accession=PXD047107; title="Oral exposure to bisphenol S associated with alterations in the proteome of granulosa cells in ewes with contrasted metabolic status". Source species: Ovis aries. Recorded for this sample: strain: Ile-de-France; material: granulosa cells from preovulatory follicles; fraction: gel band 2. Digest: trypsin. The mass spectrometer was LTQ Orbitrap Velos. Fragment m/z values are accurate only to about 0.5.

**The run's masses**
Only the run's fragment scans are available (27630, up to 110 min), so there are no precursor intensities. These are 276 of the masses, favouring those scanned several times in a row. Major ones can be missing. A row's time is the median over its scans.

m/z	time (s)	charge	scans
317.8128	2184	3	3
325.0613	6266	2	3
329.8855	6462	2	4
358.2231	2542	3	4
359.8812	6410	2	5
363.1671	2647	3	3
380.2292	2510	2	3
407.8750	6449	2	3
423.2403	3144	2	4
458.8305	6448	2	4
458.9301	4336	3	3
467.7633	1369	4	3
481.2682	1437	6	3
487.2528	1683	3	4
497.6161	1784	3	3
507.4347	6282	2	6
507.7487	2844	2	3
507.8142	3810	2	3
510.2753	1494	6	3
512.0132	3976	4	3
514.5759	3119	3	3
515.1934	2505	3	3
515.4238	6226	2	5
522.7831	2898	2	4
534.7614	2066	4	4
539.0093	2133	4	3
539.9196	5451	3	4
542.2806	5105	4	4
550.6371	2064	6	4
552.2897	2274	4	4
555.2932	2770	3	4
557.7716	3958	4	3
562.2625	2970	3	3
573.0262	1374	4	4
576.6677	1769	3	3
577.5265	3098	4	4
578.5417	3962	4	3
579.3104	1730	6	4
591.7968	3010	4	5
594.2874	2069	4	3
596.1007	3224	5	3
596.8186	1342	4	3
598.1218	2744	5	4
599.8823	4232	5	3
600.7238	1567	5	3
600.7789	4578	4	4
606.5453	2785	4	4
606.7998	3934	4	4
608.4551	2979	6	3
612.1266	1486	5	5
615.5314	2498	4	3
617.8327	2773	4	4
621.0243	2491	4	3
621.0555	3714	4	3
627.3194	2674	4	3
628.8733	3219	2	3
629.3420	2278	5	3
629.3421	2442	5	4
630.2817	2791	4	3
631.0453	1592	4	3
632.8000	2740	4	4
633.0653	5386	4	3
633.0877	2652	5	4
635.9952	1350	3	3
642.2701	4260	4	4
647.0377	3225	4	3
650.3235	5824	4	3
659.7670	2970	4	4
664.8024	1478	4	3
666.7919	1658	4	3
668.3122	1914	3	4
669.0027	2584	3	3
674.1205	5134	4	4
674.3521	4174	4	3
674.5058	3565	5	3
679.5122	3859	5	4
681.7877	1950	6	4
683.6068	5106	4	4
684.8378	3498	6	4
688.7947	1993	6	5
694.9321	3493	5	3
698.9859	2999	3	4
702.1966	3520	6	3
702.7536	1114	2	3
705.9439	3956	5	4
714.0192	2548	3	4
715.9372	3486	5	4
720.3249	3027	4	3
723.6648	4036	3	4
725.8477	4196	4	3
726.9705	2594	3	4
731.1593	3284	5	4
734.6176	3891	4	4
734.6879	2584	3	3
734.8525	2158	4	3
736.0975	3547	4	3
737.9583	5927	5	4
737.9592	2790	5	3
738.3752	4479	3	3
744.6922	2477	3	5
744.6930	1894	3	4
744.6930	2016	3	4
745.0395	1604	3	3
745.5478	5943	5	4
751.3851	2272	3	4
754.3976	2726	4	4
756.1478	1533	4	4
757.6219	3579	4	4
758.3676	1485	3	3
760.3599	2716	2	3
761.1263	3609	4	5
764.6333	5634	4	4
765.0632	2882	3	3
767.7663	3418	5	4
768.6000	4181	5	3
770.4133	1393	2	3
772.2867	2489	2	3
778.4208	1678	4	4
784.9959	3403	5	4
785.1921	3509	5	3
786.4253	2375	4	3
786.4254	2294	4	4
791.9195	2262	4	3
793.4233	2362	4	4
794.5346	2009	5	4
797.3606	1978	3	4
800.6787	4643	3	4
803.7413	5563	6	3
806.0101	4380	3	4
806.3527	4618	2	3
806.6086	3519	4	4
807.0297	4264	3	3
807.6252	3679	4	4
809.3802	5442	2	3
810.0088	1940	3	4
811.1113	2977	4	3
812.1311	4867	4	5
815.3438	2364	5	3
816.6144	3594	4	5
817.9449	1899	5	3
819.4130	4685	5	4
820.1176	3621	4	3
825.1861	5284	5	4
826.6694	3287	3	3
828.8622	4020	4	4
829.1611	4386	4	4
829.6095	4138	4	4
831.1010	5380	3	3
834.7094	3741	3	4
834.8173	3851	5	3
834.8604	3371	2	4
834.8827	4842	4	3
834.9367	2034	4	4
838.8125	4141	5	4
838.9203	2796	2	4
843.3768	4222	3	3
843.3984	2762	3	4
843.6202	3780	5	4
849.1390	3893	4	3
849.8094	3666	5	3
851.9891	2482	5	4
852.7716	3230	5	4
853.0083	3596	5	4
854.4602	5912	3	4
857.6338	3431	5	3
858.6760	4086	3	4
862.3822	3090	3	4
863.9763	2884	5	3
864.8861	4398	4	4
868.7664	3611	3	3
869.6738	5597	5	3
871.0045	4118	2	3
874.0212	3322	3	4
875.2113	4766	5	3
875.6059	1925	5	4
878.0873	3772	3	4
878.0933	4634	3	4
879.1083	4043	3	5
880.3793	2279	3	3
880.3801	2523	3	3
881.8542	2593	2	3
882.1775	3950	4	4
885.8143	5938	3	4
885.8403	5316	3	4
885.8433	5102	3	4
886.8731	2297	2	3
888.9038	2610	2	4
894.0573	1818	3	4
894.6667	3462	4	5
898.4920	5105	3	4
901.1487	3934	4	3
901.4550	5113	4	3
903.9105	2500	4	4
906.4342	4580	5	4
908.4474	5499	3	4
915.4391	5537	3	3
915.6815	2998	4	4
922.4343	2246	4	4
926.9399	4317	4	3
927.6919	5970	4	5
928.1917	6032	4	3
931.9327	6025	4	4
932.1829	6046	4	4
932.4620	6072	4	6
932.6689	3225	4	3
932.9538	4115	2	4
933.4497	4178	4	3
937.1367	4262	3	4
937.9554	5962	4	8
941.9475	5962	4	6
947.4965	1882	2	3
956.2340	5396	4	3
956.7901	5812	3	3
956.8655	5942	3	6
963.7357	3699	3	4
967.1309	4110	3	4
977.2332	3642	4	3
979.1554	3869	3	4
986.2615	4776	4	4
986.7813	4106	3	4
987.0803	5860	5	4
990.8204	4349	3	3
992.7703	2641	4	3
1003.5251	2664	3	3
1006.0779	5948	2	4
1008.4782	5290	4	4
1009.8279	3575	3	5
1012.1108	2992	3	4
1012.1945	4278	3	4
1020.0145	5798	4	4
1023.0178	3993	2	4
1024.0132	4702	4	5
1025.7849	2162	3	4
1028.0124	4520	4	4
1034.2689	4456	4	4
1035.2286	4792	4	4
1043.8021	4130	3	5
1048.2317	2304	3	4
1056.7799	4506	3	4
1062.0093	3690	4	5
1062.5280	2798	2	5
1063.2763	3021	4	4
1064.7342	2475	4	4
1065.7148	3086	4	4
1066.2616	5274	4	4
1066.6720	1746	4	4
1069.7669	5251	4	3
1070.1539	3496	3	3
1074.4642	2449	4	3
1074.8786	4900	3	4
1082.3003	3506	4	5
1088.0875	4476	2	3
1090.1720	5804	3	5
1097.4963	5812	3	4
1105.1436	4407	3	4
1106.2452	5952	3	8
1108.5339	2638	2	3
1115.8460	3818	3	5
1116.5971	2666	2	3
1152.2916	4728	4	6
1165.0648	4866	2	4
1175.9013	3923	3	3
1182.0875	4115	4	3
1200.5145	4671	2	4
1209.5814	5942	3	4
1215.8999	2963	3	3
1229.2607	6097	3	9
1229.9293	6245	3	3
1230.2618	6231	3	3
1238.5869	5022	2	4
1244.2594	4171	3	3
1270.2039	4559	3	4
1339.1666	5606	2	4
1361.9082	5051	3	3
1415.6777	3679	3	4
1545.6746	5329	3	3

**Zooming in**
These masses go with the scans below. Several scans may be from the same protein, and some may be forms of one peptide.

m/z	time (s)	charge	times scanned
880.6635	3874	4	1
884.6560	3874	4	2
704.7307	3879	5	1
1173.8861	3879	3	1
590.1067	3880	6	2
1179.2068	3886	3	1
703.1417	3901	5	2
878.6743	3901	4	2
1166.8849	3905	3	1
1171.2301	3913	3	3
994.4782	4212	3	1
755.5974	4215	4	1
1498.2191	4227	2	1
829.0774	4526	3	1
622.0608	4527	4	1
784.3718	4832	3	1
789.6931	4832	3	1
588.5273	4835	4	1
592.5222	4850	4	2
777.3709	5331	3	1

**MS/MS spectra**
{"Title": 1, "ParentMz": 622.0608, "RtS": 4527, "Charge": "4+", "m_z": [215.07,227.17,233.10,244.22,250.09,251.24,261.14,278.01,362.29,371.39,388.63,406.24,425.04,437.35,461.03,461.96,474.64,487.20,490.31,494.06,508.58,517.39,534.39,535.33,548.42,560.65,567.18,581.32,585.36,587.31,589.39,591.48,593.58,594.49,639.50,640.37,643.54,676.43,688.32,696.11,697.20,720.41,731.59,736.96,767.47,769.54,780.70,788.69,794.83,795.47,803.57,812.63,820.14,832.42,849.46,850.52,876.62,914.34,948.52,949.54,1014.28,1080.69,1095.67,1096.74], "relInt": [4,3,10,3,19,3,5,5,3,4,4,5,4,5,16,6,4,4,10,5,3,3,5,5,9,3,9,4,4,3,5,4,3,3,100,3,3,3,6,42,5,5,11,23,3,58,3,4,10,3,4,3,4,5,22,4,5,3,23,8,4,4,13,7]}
Best hit: NYQEAKDVFLGSFLYEYSRR
Chance of being right: 99%
From: Albumin (ALB, P14639)
Ions assigned: a2 at 250.09, b2-NH3 at 261.14, b3 at 406.24, b4 at 535.33, b9(2+) at 548.42, y4 at 581.32, y10(2+) at 639.50, y11(2+) at 696.11, y18(3+) at 736.96, y12(2+) at 769.54, b7-NH3 at 832.42, b7 at 849.46, b7 iso1 at 850.52, y14(2+) at 876.62, b8 at 948.52, b8 iso1 at 949.54, b9 at 1095.67, b9 iso1 at 1096.74

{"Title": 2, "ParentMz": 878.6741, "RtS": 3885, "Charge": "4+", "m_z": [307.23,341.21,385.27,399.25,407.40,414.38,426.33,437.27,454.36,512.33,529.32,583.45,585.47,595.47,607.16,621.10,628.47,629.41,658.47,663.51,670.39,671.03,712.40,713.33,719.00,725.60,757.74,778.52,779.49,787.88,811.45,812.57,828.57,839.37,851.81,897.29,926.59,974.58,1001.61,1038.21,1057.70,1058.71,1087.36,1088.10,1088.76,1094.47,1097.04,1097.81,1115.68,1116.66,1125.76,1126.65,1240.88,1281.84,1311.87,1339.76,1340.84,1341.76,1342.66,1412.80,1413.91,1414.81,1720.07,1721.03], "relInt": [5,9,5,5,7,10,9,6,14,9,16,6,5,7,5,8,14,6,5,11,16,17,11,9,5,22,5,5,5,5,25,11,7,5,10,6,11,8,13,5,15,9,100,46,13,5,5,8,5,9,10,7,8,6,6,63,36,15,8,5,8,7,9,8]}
Best hit: none found

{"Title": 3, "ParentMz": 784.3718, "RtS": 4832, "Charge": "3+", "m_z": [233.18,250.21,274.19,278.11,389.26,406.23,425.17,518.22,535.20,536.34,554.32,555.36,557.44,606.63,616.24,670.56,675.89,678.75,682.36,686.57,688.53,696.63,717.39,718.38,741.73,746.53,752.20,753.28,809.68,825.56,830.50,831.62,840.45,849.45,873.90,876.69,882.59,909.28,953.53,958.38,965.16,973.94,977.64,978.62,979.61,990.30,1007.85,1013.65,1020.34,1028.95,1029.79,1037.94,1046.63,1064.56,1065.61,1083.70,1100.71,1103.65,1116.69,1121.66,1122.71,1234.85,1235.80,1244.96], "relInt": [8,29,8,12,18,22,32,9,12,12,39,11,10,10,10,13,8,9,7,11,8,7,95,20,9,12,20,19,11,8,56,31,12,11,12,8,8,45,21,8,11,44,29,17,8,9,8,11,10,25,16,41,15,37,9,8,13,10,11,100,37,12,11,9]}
Against scan 1, the neutral mass is about 134.12 Da lighter. Recurring here: scan 1's b3 and b4. Moved by the same mass, divided by the ion's charge: that scan's y14(2+) to 809.68 (y13(2+) here).
Best hit: NYQEAKDVFLGSFLYEYSR + a sodium ion in place of a proton (+21.982 Da) (site open)
Chance of being right: 90%
From: Albumin (ALB, P14639)
Ions assigned: a2 at 250.21, b2 at 278.11, b3-NH3 at 389.26, b3 at 406.23, y3 at 425.17, b4-NH3 at 518.22, b4 at 535.20, y4-H2O at 536.34, y4 at 554.32, y4 iso1 at 555.36, y11-H2O(2+) at 682.36, y5 at 717.39, y5 iso1 at 718.38, y18(3+) at 746.53, y13(2+) at 809.68, y6 at 830.50, y6 iso1 at 831.62, y14(2+) at 873.90, y15(2+) at 909.28, b8-NH3 at 953.53, y16(2+) at 973.94, y7 at 977.64, y7 iso1 at 978.62, y17(2+) at 1037.94, y8 at 1064.56, y8 iso1 at 1065.61, y9 at 1121.66, y9 iso1 at 1122.71

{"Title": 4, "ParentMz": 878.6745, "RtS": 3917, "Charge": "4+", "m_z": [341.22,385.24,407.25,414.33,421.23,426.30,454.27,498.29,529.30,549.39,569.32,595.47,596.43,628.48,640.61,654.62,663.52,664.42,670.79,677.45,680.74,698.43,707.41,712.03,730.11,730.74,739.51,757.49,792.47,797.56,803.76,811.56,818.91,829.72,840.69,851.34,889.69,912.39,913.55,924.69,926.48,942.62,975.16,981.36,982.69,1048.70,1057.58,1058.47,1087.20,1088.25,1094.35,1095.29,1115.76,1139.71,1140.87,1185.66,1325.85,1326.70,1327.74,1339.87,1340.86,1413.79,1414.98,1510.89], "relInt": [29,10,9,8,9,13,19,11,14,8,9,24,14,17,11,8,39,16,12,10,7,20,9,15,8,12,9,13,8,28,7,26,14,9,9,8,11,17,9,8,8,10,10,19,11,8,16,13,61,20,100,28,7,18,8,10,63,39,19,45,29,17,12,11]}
Best hit: SHC(cam)IAEVDKDAVPENLPPLTADFAEDKEVC(pam)K
Chance of being right: 70%
From: Albumin (ALB, P14639), if the peptide is right
Ions assigned: b3 at 385.24, b4 at 498.29, y4 at 549.39, b5 at 569.32, b12(2+) or y11(2+) at 663.52, y5 at 677.45, b6 at 698.43, b13(2+) at 712.03, y19(3+) or b20(3+) at 730.11, y6 at 792.47, b7 at 797.56, b8 at 912.39, b8 iso1 at 913.55, y17(2+) at 981.36, y19(2+) or b20(2+) at 1094.35, y9 at 1139.71, y9 iso1 at 1140.87, y11 or b12 at 1325.85

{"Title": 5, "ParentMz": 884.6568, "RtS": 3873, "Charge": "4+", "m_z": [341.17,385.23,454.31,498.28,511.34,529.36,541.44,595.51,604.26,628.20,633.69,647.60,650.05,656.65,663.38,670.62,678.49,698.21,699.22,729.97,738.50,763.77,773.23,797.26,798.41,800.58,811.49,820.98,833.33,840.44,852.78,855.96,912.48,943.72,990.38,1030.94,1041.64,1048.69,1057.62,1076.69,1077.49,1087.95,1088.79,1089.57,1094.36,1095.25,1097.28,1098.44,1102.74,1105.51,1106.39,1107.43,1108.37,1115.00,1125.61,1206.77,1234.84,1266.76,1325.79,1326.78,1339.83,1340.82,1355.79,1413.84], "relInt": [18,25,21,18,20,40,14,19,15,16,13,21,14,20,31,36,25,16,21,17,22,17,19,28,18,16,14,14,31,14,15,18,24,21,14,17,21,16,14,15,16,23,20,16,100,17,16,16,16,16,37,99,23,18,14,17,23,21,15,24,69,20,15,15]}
Best hit: SHC(cam)IAEVDKDAVPENLPPLTADFAEDKEVC(cam)K with a calcium ion in place of two protons (+37.947 Da) (unlocalised)
Chance of being right: 90%
From: Albumin (ALB, P14639)
Ions assigned: b3 at 385.23, y7(2+) at 454.31, b4 at 498.28, y17(3+) at 650.05, y11(2+) at 656.65, y5 at 663.38, b6 at 698.21, b7 at 797.26, b15(2+) at 852.78, b8 at 912.48, y18(2+) at 1057.62, b29(3+) at 1077.49, y19(2+) at 1106.39, y9 at 1125.61, b12 at 1325.79

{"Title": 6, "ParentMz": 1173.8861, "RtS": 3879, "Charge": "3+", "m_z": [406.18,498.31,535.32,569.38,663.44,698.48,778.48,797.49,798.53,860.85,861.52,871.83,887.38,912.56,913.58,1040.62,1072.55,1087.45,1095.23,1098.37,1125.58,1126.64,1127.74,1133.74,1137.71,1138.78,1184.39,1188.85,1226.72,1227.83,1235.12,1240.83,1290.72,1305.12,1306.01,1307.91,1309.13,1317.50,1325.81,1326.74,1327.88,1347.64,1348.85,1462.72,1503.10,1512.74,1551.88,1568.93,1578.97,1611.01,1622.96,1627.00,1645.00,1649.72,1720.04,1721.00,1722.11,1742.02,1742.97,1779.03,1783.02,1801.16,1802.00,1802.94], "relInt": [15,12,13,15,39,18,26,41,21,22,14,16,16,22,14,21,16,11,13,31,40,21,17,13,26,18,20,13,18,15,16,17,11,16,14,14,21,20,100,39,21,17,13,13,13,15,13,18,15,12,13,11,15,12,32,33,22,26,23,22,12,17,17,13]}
Against scan 5, this peptide measures about 15.96 Da lighter. The peaks in common include that scan's b4, b6, b7, b8, b12, y5 and y9. Shifted by that mass, divided by the ion's charge: that scan's y19(2+) to 1098.37.
Best hit: SHC(cam)IAEVDKDAVPENLPPLTADFAEDKEVC(cam)K, carrying a sodium ion in place of a proton (+21.982 Da) at an undetermined site
Chance of being right: 90%
From: Albumin (ALB, P14639)
Ions assigned: b4 at 498.31, y4 at 535.32, b5 at 569.38, y5 at 663.44, b6 at 698.48, y6 at 778.48, b7 at 797.49, b7 iso1 at 798.53, y15(2+) at 871.83, b8 at 912.56, b8 iso1 at 913.58, b9 at 1040.62, y19(2+) at 1098.37, y9 at 1125.58, y9 iso1 at 1126.64, b10-H2O at 1137.71, b10-H2O iso1 at 1138.78, b11 at 1226.72, b11 iso1 at 1227.83, y22(2+) at 1240.83, y23(2+) at 1305.12, b12 at 1325.81, b12 iso1 at 1326.74, b14 at 1551.88, y14-H2O at 1627.00, y14 at 1645.00, y15 at 1742.02, y15 iso1 at 1742.97, b16 at 1779.03

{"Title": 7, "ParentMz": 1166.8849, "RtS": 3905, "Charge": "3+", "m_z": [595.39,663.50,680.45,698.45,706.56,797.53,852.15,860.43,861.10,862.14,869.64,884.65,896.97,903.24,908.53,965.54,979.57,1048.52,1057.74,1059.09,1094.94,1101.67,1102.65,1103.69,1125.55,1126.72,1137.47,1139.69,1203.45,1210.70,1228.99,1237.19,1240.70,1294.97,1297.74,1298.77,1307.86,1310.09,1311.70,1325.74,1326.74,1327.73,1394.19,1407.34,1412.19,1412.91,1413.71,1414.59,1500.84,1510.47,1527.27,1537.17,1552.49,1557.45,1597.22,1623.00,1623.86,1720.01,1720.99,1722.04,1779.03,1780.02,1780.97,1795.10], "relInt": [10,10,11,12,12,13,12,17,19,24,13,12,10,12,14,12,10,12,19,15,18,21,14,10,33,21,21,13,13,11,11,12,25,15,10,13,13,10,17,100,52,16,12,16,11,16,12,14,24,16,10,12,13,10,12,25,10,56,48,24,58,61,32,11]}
Best hit: SHC(cam)IAEVDKDAVPEN(deam)LPPLTADFAEDKEVC(cam)K
Chance of being right: 45%
Close rivals: SHC(cam)IAEVDKDAVPENLPPLTADFAEDKEVC(cam)K picked at isotope +1 - 20%
Either deamidation, or the instrument picked a heavier isotope.
From: Albumin (ALB, P14639), if the peptide is right
Ions assigned for the leading candidate: y5 at 663.50, b6-H2O at 680.45, b6 at 698.45, b7 at 797.53, y15(2+) at 860.43, b20(2+) at 1094.94, y9 at 1125.55, y9 iso1 at 1126.72, y20(2+) at 1137.47, y10 at 1240.70, a12 at 1297.74, y11 at 1311.70, b12 at 1325.74, b12 iso1 at 1326.74, y12 at 1412.91, b29(2+) at 1597.22, y14 at 1623.00, y14 iso1 at 1623.86, y15 at 1720.01, y15 iso1 at 1720.99

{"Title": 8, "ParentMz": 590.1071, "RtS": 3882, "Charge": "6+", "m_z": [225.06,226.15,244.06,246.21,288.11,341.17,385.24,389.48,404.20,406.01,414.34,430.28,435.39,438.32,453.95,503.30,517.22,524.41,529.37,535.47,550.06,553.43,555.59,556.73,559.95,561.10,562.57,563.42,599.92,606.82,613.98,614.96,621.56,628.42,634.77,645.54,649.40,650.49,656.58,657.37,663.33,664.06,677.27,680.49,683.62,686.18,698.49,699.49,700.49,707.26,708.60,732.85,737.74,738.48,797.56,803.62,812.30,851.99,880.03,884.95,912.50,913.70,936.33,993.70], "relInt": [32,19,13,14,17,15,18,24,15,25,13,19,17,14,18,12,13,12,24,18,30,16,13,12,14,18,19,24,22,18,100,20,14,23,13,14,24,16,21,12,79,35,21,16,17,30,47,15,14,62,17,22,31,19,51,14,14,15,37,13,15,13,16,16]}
The same neutral mass as scan 5, in a different charge state and at about the same time. Recurring here: that scan's b3, b6, b7, b8 and y5.
Best hit: SHC(cam)IAEVDKDAVPENLPPLTADFAEDKEVC(cam)K and a calcium ion in place of two protons (+37.947 Da), position not fixed by the fragments
Chance of being right: 90%
From: Albumin (ALB, P14639)
Ions assigned: b2 at 225.06, b3 at 385.24, y3 at 406.01, y4-H2O at 517.22, y9(2+) at 563.42, b11(2+) at 613.98, y5 at 663.33, b6 at 698.49, b6 iso1 at 699.49, y19(3+) at 737.74, b7 at 797.56, b8 at 912.50

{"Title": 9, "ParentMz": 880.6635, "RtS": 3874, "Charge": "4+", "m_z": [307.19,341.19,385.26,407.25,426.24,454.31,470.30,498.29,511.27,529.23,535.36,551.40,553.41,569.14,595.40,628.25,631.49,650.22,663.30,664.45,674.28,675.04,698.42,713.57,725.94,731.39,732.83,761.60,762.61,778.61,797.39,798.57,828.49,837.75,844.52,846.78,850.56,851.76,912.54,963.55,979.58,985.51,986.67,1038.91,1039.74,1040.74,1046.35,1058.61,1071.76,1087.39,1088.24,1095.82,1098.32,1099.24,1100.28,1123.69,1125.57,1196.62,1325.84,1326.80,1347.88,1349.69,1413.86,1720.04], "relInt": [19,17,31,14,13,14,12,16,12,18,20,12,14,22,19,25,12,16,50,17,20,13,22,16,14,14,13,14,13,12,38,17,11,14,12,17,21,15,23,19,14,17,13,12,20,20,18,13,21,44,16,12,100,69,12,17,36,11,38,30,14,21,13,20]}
Same neutral mass as scan 6, at another charge and at about the same time. A modification may sit on another residue here, which would move the fragments between the two sites. Shared peaks include that scan's b7, b8, b12, y4, y5, y6, y9 and y19(2+).
Best hit: SHC(cam)IAEVDKDAVPENLPPLTADFAEDKEVC(cam)K, carrying a sodium ion in place of a proton (+21.982 Da) at an undetermined site
Chance of being right: 90%
From: Albumin (ALB, P14639)
Ions assigned: y2 at 307.19, b3 at 385.26, y7(2+) at 454.31, a4 at 470.30, b4 at 498.29, y4 at 535.36, b5-H2O at 551.40, y5 at 663.30, y5 iso1 at 664.45, b6 at 698.42, y19(3+) at 732.83, y6 at 778.61, b7 at 797.39, b7 iso1 at 798.57, b15(2+) at 844.52, b8 at 912.54, y19(2+) at 1098.32, y9 at 1125.57, b12 at 1325.84, b12 iso1 at 1326.80, y15 at 1720.04

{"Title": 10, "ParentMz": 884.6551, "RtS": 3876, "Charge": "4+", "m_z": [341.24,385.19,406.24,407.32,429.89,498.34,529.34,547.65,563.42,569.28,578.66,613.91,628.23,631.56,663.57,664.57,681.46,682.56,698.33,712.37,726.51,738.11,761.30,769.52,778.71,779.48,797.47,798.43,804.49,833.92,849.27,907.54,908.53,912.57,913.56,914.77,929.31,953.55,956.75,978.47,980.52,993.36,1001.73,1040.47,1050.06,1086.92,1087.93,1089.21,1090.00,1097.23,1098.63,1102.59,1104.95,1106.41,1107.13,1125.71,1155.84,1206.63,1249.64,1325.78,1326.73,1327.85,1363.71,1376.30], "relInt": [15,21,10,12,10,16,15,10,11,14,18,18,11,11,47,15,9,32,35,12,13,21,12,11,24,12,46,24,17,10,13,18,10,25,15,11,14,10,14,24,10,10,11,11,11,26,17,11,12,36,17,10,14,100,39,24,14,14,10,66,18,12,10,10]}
Same precursor as scan 5 and at about the same time. Shared peaks include that scan's b4, b6, b7, b8, b12, y5, y9 and y19(2+).
Best hit: SHC(cam)IAEVDKDAVPENLPPLTADFAEDKEVC(cam)K, carrying a calcium ion in place of two protons (+37.947 Da) at an undetermined site
Chance of being right: 90%
From: Albumin (ALB, P14639)
Ions assigned: b3 at 385.19, y3 at 406.24, b4 at 498.34, b5 at 569.28, b10(2+) at 578.66, b11(2+) at 613.91, y5 at 663.57, y5 iso1 at 664.57, b6 at 698.33, y19(3+) at 738.11, a7 at 769.52, b7 at 797.47, b7 iso1 at 798.43, y7 at 907.54, y7 iso1 at 908.53, b8 at 912.57, b8 iso1 at 913.56, y8 at 978.47, b9 at 1040.47, y19-H2O(2+) at 1097.23, y19(2+) at 1106.41, y9 at 1125.71, y20(2+) at 1155.84, b12 at 1325.78, b12 iso1 at 1326.73

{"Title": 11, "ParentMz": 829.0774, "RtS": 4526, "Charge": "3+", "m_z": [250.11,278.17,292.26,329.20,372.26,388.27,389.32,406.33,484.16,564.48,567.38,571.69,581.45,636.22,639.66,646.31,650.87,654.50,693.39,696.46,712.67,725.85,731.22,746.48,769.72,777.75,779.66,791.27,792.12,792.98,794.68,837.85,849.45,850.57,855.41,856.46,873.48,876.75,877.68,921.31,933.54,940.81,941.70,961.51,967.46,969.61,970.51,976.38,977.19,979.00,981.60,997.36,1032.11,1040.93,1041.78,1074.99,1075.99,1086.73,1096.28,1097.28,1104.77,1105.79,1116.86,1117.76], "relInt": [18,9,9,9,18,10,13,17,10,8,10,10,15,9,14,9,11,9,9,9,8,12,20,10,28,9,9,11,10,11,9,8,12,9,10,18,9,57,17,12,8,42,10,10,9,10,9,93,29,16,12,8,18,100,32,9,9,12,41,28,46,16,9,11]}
Same neutral mass as scan 1, at another charge and at about the same time. Shared peaks include scan 1's b3, b7, y4, y10(2+), y12(2+) and y14(2+).
Best hit: NYQEAKDVFLGSFLYEYSRR
Chance of being right: 99%
From: Albumin (ALB, P14639)
Ions assigned: a2 at 250.11, b2 at 278.17, b3 at 406.33, y4 at 581.45, y10(2+) at 639.66, y12(2+) at 769.72, b7 at 849.45, y6-H2O at 855.41, y6 at 873.48, y14(2+) at 876.75, y15(2+) at 940.81, y16(2+) at 976.38, y17(2+) at 1040.93, y18(2+) at 1104.77

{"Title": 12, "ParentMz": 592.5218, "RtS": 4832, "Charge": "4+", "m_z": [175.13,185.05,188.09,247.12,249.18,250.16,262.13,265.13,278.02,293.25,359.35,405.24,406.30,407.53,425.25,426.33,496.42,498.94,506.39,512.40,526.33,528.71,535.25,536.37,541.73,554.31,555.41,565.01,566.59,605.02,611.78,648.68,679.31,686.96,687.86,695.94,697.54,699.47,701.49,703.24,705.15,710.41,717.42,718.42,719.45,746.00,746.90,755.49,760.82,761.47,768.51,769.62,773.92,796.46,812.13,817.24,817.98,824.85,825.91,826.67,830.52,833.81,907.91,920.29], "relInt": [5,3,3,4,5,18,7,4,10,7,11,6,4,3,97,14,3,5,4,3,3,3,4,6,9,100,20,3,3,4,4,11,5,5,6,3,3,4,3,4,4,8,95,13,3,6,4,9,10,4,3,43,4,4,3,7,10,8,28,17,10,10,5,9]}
Best hit: none found

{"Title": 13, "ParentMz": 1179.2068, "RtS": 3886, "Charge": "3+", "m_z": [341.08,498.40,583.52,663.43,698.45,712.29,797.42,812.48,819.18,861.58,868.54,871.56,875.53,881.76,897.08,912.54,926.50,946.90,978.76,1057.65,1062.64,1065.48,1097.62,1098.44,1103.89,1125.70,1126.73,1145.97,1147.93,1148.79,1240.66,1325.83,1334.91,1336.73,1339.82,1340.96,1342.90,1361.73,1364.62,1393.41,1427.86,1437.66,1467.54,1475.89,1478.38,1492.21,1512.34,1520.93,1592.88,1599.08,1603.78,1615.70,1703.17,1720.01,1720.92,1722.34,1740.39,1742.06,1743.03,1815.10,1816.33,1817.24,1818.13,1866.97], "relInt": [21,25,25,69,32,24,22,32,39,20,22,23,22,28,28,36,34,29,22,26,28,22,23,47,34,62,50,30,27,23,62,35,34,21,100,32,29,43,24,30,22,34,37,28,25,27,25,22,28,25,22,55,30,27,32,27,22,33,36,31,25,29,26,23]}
Best hit: SHC(cam)IAEVDKDAVPENLPPLTADFAEDKEVC(cam)K with a calcium ion in place of two protons (+37.947 Da); the site is not settled
Chance of being right: 40%
From: Albumin (ALB, P14639), if the peptide is right
Ions assigned: b4 at 498.40, y5 at 663.43, b6 at 698.45, b13(2+) at 712.29, b7 at 797.42, y23(3+) at 875.53, b8 at 912.54, y25(3+) at 946.90, y8 at 978.76, y18(2+) at 1057.65, b19(2+) at 1062.64, y9 at 1125.70, y9 iso1 at 1126.73, y10 at 1240.66, b12 at 1325.83, b27-H2O(2+) at 1492.21, b29(2+) at 1615.70, y15 at 1720.01, y15 iso1 at 1720.92

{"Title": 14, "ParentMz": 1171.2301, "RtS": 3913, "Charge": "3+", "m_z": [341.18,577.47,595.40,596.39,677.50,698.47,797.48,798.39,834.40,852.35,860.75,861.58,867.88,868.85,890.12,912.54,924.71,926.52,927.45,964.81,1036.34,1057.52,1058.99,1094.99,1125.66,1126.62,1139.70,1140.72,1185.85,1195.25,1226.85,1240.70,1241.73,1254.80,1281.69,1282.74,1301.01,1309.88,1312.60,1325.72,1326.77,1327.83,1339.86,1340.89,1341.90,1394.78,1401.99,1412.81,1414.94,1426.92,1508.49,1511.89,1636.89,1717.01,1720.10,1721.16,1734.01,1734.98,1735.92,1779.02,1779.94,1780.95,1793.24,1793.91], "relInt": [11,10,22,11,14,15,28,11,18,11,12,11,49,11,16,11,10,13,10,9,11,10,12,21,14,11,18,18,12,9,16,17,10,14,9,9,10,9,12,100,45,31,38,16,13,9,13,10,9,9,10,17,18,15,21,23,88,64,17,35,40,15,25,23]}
Best hit: unknown

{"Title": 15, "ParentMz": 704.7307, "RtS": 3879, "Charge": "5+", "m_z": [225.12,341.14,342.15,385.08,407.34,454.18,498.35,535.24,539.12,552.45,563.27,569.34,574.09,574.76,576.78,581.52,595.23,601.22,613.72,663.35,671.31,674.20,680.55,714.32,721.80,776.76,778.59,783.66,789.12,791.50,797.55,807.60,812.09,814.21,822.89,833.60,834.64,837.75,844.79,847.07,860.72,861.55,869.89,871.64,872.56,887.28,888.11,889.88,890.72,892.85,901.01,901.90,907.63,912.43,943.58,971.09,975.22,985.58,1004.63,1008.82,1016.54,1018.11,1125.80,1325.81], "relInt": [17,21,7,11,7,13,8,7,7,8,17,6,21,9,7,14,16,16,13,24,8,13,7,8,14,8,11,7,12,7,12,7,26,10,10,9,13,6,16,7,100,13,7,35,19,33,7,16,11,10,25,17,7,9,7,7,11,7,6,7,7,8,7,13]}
Same neutral mass as scan 9, in a different charge state and at about the same time. Recurring here: that scan's b7, b8, b12, b15(2+), y4, y5, y6 and y9.
Best hit: SHC(cam)IAEVDKDAVPENLPPLTADFAEDKEVC(cam)K + a sodium ion in place of a proton (+21.982 Da) (site open)
Chance of being right: 90%
From: Albumin (ALB, P14639)
Ions assigned: b2 at 225.12, b3 at 385.08, b4 at 498.35, y4 at 535.24, y9(2+) or b15(3+) at 563.27, b5 at 569.34, y15(3+) at 574.09, b16(3+) at 601.22, b11(2+) at 613.72, y5 at 663.35, y6 at 778.59, b7 at 797.55, y14(2+) at 812.09, b15(2+) at 844.79, y15(2+) at 860.72, b24(3+) at 871.64, b16(2+) at 901.01, y7 at 907.63, b8 at 912.43, y9 at 1125.80, b12 at 1325.81

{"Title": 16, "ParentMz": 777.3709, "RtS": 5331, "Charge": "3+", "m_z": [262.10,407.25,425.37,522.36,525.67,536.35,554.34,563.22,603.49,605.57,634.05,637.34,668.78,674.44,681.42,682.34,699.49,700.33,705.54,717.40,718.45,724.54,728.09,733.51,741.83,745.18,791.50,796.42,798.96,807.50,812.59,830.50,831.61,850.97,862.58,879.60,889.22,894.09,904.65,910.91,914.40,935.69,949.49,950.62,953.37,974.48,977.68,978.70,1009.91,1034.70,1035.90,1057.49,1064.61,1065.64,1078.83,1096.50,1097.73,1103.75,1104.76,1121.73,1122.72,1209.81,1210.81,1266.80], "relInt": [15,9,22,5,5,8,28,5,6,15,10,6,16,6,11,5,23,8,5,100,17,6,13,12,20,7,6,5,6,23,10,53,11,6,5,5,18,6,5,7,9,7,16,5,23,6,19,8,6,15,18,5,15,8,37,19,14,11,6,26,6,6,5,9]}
Compared with scan 3, the neutral mass is about 21.00 Da lighter. Recurring here: that scan's y3, y4, y5, y6, y7, y8 and y9.
Best hit: N(deam)YQEAKDVFLGSFLYEYSR
Chance of being right: 85%
Close rivals: NYQ(deam)EAKDVFLGSFLYEYSR - 10%
Same sequence; the site is what is uncertain.
From: Albumin (ALB, P14639)
Ions assigned for the leading candidate: y2 or b2-NH3 at 262.10, b3 at 407.25, y3 at 425.37, y4 at 554.34, b10(2+) at 605.57, b11(2+) at 634.05, y5-H2O at 699.49, y5 at 717.40, y5 iso1 at 718.45, b14(2+) at 807.50, y6 at 830.50, y6 iso1 at 831.61, y14(2+) at 862.58, b15(2+) or y15-H2O(2+) at 889.22, b8 at 949.49, b8 iso1 at 950.62, y7 at 977.68, y7 iso1 at 978.70, y8 at 1064.61, y8 iso1 at 1065.64, b18(2+) at 1078.83, b9 at 1096.50, y9 at 1121.73, y9 iso1 at 1122.72, b10 at 1209.81, b10 iso1 at 1210.81, b11 at 1266.80

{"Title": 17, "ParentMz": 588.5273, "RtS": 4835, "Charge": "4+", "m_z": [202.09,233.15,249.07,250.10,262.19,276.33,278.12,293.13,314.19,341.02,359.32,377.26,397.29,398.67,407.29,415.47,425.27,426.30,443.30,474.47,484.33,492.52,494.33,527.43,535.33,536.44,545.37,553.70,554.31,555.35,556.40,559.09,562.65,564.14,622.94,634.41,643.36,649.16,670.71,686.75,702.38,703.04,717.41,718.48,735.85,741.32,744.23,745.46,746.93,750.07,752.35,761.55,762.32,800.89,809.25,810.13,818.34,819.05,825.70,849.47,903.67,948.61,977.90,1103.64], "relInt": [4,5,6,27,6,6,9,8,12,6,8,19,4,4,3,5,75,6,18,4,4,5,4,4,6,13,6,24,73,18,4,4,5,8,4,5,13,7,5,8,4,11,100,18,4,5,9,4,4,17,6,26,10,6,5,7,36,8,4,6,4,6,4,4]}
Best hit: unidentified

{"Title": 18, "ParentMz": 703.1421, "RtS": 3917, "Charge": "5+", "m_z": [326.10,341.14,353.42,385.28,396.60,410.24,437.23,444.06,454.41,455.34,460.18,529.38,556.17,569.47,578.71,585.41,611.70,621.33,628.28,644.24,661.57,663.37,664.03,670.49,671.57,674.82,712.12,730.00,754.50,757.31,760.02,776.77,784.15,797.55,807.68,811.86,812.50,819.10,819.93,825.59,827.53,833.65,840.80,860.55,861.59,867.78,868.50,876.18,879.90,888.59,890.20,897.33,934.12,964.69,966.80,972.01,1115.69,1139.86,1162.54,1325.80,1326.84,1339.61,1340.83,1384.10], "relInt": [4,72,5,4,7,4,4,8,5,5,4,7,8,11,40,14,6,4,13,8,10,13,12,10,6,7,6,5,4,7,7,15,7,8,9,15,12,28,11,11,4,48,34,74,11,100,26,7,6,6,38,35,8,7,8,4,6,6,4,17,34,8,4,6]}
Best hit: unassigned

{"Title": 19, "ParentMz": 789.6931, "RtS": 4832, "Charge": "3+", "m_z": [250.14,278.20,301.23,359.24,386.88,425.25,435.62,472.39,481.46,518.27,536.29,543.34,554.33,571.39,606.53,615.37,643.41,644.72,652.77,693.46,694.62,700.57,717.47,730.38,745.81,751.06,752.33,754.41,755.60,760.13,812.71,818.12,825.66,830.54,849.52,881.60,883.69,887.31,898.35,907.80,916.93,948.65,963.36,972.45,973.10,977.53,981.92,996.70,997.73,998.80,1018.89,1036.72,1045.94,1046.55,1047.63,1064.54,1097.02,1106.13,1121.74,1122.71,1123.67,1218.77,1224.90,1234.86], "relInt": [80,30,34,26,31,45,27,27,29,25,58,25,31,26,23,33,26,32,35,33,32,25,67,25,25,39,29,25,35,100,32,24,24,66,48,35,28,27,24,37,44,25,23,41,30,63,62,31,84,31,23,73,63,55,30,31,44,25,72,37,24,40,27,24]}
Compared with scan 3, the neutral mass is about 15.96 Da heavier. The peaks in common include that scan's b2, y3, y4, y5, y6, y7, y8 and y9. Shifted by that mass, divided by the ion's charge: scan 3's y14(2+) to 881.60, y15(2+) to 916.93, y16(2+) to 981.92, y17(2+) to 1045.94.
Best hit: NYQEAKDVFLGSFLYEYSR, carrying a calcium ion in place of two protons (+37.947 Da) at an undetermined site
Chance of being right: 90%
From: Albumin (ALB, P14639)
Ions assigned: a2 at 250.14, b2 at 278.20, y3 at 425.25, b4-NH3 at 518.27, y4 at 554.33, b5 at 606.53, b11-H2O(2+) at 643.41, b11(2+) at 652.77, y5 at 717.47, y6 at 830.54, y14(2+) at 881.60, b7 at 887.31, b15(2+) at 907.80, y15(2+) at 916.93, y7 at 977.53, y16(2+) at 981.92, y17(2+) at 1045.94, y8 at 1064.54, b18(2+) at 1097.02, y9 at 1121.74, y9 iso1 at 1122.71, y10 at 1234.86

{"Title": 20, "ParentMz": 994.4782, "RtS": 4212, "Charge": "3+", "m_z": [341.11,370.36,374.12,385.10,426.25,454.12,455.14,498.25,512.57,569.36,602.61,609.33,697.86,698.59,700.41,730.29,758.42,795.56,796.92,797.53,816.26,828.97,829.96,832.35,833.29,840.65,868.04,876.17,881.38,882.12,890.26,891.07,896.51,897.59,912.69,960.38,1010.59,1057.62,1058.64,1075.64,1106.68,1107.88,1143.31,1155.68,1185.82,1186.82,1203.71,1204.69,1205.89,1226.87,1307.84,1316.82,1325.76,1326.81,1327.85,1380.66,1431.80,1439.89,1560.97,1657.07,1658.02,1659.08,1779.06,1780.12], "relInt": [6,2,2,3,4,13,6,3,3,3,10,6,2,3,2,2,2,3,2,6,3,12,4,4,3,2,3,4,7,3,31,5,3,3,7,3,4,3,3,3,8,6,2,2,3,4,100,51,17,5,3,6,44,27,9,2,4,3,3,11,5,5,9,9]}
Against scan 15, this peptide measures about 538.20 Da lighter. Shared peaks include scan 15's b4, b5, b7 and b12.
Best hit: SHC(cam)IAEVDKDAVPENLPPLTADFAEDK
Chance of being right: 99%
From: Albumin (ALB, P14639)
Ions assigned: b4 at 498.25, b5 at 569.36, y11(2+) at 602.61, y5 at 609.33, y7 at 795.56, b7 at 797.53, y15(2+) or y23(3+) at 828.97, b16(2+) at 890.26, y8 at 896.51, y10 at 1106.68, b10 at 1155.68, y11 at 1203.71, y11 iso1 at 1204.69, y12 at 1316.82, b12 at 1325.76, b12 iso1 at 1326.81, y15 at 1657.07, y15 iso1 at 1658.02, b16 at 1779.06, b16 iso1 at 1780.12

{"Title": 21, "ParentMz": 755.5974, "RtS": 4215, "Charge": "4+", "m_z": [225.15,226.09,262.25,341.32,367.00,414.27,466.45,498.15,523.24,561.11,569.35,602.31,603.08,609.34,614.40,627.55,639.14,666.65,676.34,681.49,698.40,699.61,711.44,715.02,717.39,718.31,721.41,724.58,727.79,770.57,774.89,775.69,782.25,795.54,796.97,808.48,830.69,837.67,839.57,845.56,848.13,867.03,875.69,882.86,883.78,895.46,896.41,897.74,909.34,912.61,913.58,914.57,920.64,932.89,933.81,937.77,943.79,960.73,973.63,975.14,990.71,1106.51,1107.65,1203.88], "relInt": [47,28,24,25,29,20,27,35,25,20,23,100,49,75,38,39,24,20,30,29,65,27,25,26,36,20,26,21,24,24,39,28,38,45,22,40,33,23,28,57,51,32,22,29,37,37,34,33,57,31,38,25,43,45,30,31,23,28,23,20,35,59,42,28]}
Relative to scan 20, this peptide measures about 37.95 Da heavier. Recurring here: that scan's b4, b5, y5, y10 and y11. Moved by the same mass, divided by the ion's charge: that scan's b16(2+) to 909.34.
Best hit: SHC(cam)IAEVDKDAVPENLPPLTADFAEDK, carrying a calcium ion in place of two protons (+37.947 Da) at an undetermined site
Chance of being right: 90%
From: Albumin (ALB, P14639)
Ions assigned: b2 at 225.15, y2 at 262.25, b4 at 498.15, b5 at 569.35, y5 at 609.34, b6 at 698.40, y6 at 724.58, y21(3+) at 774.89, y7 or b14(2+) at 795.54, y15(2+) at 848.13, y16(2+) at 897.74, b16(2+) at 909.34, b8 at 912.61, y17(2+) or y25(3+) at 932.89, y18(2+) at 990.71, y10 at 1106.51, y10 iso1 at 1107.65, y11 at 1203.88

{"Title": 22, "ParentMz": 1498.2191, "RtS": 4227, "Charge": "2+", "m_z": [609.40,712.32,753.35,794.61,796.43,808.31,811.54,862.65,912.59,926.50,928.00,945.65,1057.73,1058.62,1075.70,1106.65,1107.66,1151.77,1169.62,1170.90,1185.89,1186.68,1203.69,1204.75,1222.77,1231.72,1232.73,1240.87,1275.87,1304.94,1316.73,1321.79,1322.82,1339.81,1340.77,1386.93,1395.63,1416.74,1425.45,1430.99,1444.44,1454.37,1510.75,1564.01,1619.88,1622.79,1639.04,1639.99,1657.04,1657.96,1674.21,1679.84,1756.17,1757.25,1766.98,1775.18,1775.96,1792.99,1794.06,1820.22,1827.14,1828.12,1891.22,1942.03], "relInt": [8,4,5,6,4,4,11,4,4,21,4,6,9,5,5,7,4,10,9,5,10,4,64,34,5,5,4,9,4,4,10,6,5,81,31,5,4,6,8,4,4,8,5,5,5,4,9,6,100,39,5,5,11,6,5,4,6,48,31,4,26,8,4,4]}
Against scan 20, this peptide measures about 14.01 Da heavier. The peaks in common include that scan's y5, y10, y11, y12 and y15. Moved by the same mass: scan 20's b7 to 811.54, b10 to 1169.62, b12 to 1339.81, b16 to 1792.99.
Best hit: SHC(pam)IAEVDKDAVPENLPPLTADFAEDK
Chance of being right: 70%
From: Albumin (ALB, P14639), if the peptide is right
Ions assigned: y5 at 609.40, b6 at 712.32, b7 at 811.54, b8 at 926.50, y10 at 1106.65, y10 iso1 at 1107.66, b10-H2O at 1151.77, b10 at 1169.62, y11 at 1203.69, y11 iso1 at 1204.75, b11-H2O at 1222.77, b11 at 1240.87, y12 at 1316.73, b12-H2O at 1321.79, b12 at 1339.81, b12 iso1 at 1340.77, y13 at 1430.99, y15-H2O at 1639.04, y15 at 1657.04, y15 iso1 at 1657.96, b15 at 1679.84, y16 at 1756.17, y16 iso1 at 1757.25, b16-NH3 at 1775.96, b16 at 1792.99, b16 iso1 at 1794.06, y17 at 1827.14, y17 iso1 at 1828.12, y18 at 1942.03

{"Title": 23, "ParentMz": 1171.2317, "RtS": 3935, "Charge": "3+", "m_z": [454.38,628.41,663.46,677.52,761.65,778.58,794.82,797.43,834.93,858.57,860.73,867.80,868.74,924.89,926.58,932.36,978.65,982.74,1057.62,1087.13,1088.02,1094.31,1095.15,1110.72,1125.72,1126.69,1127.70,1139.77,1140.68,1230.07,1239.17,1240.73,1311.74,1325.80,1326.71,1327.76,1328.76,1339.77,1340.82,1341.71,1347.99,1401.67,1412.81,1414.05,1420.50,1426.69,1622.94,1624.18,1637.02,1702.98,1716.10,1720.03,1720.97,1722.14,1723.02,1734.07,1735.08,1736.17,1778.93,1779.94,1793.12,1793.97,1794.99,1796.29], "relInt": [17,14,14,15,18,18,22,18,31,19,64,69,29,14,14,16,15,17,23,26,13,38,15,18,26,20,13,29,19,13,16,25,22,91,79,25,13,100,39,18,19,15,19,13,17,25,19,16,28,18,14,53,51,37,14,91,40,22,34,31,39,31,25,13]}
Best hit: none found

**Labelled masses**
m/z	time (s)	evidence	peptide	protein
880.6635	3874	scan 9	SHC(cam)IAEVDKDAVPENLPPLTADFAEDKEVC(cam)K + a sodium ion in place of a proton (+21.982 Da) (site open)	ALB
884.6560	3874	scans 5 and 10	SHC(cam)IAEVDKDAVPENLPPLTADFAEDKEVC(cam)K plus a calcium ion in place of two protons (+37.947 Da), site not determined	ALB
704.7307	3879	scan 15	SHC(cam)IAEVDKDAVPENLPPLTADFAEDKEVC(cam)K and a sodium ion in place of a proton (+21.982 Da), position not fixed by the fragments	ALB
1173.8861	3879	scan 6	SHC(cam)IAEVDKDAVPENLPPLTADFAEDKEVC(cam)K + a sodium ion in place of a proton (+21.982 Da) (site open)	ALB
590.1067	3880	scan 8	SHC(cam)IAEVDKDAVPENLPPLTADFAEDKEVC(cam)K + a calcium ion in place of two protons (+37.947 Da) (site open)	ALB
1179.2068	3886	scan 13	SHC(cam)IAEVDKDAVPENLPPLTADFAEDKEVC(cam)K and a calcium ion in place of two protons (+37.947 Da), position not fixed by the fragments (only a guess)	ALB, if the peptide is right
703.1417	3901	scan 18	not assigned	-
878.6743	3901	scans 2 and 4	SHC(cam)IAEVDKDAVPENLPPLTADFAEDKEVC(pam)K (uncertain)	ALB, if the peptide is right
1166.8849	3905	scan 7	SHC(cam)IAEVDKDAVPEN(deam)LPPLTADFAEDKEVC(cam)K (only a guess)	ALB, if the peptide is right
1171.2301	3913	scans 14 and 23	not assigned	-
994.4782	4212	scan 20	SHC(cam)IAEVDKDAVPENLPPLTADFAEDK	ALB
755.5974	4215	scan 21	SHC(cam)IAEVDKDAVPENLPPLTADFAEDK, carrying a calcium ion in place of two protons (+37.947 Da) at an undetermined site	ALB
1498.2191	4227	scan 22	SHC(pam)IAEVDKDAVPENLPPLTADFAEDK (uncertain)	ALB, if the peptide is right
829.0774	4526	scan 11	NYQEAKDVFLGSFLYEYSRR	ALB
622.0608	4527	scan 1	NYQEAKDVFLGSFLYEYSRR	ALB
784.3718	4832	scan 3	NYQEAKDVFLGSFLYEYSR and a sodium ion in place of a proton (+21.982 Da), position not fixed by the fragments	ALB
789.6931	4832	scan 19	NYQEAKDVFLGSFLYEYSR, carrying a calcium ion in place of two protons (+37.947 Da) at an undetermined site	ALB
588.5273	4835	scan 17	not assigned	-
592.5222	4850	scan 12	not assigned	-
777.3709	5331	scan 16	N(deam)YQEAKDVFLGSFLYEYSR (site uncertain)	ALB

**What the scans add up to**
- Scans 1, 3, 5, 6, 8, 9, 10, 11, 15, 16, 19, 20 and 21: 4 peptides of Albumin (ALB, P14639). These scans cover residues 310-360 of its 607 residues. Scans 4, 7, 13 and 22 may belong here too.